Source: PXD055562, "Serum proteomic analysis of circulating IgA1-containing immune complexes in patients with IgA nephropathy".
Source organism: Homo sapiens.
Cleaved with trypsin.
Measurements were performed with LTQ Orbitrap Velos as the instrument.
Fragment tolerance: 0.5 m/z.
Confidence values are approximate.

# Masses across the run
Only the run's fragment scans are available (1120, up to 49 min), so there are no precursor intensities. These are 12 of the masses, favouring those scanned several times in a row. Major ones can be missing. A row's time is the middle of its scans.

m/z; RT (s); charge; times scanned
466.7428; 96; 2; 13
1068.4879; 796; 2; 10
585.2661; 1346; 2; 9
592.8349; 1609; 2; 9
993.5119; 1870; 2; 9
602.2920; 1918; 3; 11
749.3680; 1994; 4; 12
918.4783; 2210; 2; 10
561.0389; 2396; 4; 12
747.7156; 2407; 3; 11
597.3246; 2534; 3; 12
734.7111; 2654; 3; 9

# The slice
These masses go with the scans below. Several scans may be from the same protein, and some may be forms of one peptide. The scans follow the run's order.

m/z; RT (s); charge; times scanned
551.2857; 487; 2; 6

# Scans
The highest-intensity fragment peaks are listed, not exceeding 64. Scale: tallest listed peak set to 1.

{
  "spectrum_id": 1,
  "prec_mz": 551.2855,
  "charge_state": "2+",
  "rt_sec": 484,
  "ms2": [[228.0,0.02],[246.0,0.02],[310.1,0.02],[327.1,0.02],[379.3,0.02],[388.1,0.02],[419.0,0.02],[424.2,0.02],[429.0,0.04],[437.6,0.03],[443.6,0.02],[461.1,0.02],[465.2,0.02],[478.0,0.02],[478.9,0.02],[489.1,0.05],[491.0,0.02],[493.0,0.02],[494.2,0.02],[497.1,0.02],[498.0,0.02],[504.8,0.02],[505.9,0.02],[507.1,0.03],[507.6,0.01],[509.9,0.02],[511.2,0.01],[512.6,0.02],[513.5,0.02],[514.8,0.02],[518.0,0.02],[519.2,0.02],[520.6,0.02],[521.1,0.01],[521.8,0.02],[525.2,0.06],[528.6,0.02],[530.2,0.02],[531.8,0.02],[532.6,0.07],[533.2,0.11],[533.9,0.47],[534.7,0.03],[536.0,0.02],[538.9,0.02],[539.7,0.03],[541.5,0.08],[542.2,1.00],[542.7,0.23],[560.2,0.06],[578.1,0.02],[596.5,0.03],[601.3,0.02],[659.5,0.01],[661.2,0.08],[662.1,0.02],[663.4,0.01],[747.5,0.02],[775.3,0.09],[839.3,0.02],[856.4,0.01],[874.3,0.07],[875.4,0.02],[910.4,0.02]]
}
Matched peaks: 246.0 [y2+ +AR], 489.1 [y4+ +NE], 560.2 [y5+ +A], 661.2 [y6+ +T], 775.3 [y7+ +N], 388.1 [y7++], 874.3 [y8+ +V], 437.6 [y8++], 525.2 [b5-NH3+], 839.3 [b8-NH3+], 662.1 [y6+ isotope], 875.4 [y8+ isotope]
ID: QVVNTANEAR
Estimated confidence: 0.99
Not ruled out: none

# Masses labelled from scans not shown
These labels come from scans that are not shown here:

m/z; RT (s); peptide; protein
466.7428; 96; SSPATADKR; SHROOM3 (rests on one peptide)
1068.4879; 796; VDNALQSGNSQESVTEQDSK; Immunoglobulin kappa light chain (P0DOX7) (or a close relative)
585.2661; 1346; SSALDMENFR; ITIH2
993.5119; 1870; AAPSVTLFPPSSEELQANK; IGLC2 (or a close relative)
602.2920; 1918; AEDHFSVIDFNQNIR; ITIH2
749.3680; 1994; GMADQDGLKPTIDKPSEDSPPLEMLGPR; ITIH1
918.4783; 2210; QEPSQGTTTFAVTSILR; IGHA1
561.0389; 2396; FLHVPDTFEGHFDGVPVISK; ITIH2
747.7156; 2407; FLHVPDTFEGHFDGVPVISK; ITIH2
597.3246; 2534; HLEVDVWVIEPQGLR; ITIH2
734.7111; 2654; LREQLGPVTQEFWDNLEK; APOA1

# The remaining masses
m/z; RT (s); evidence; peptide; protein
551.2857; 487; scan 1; QVVNTANEAR; ITIH1
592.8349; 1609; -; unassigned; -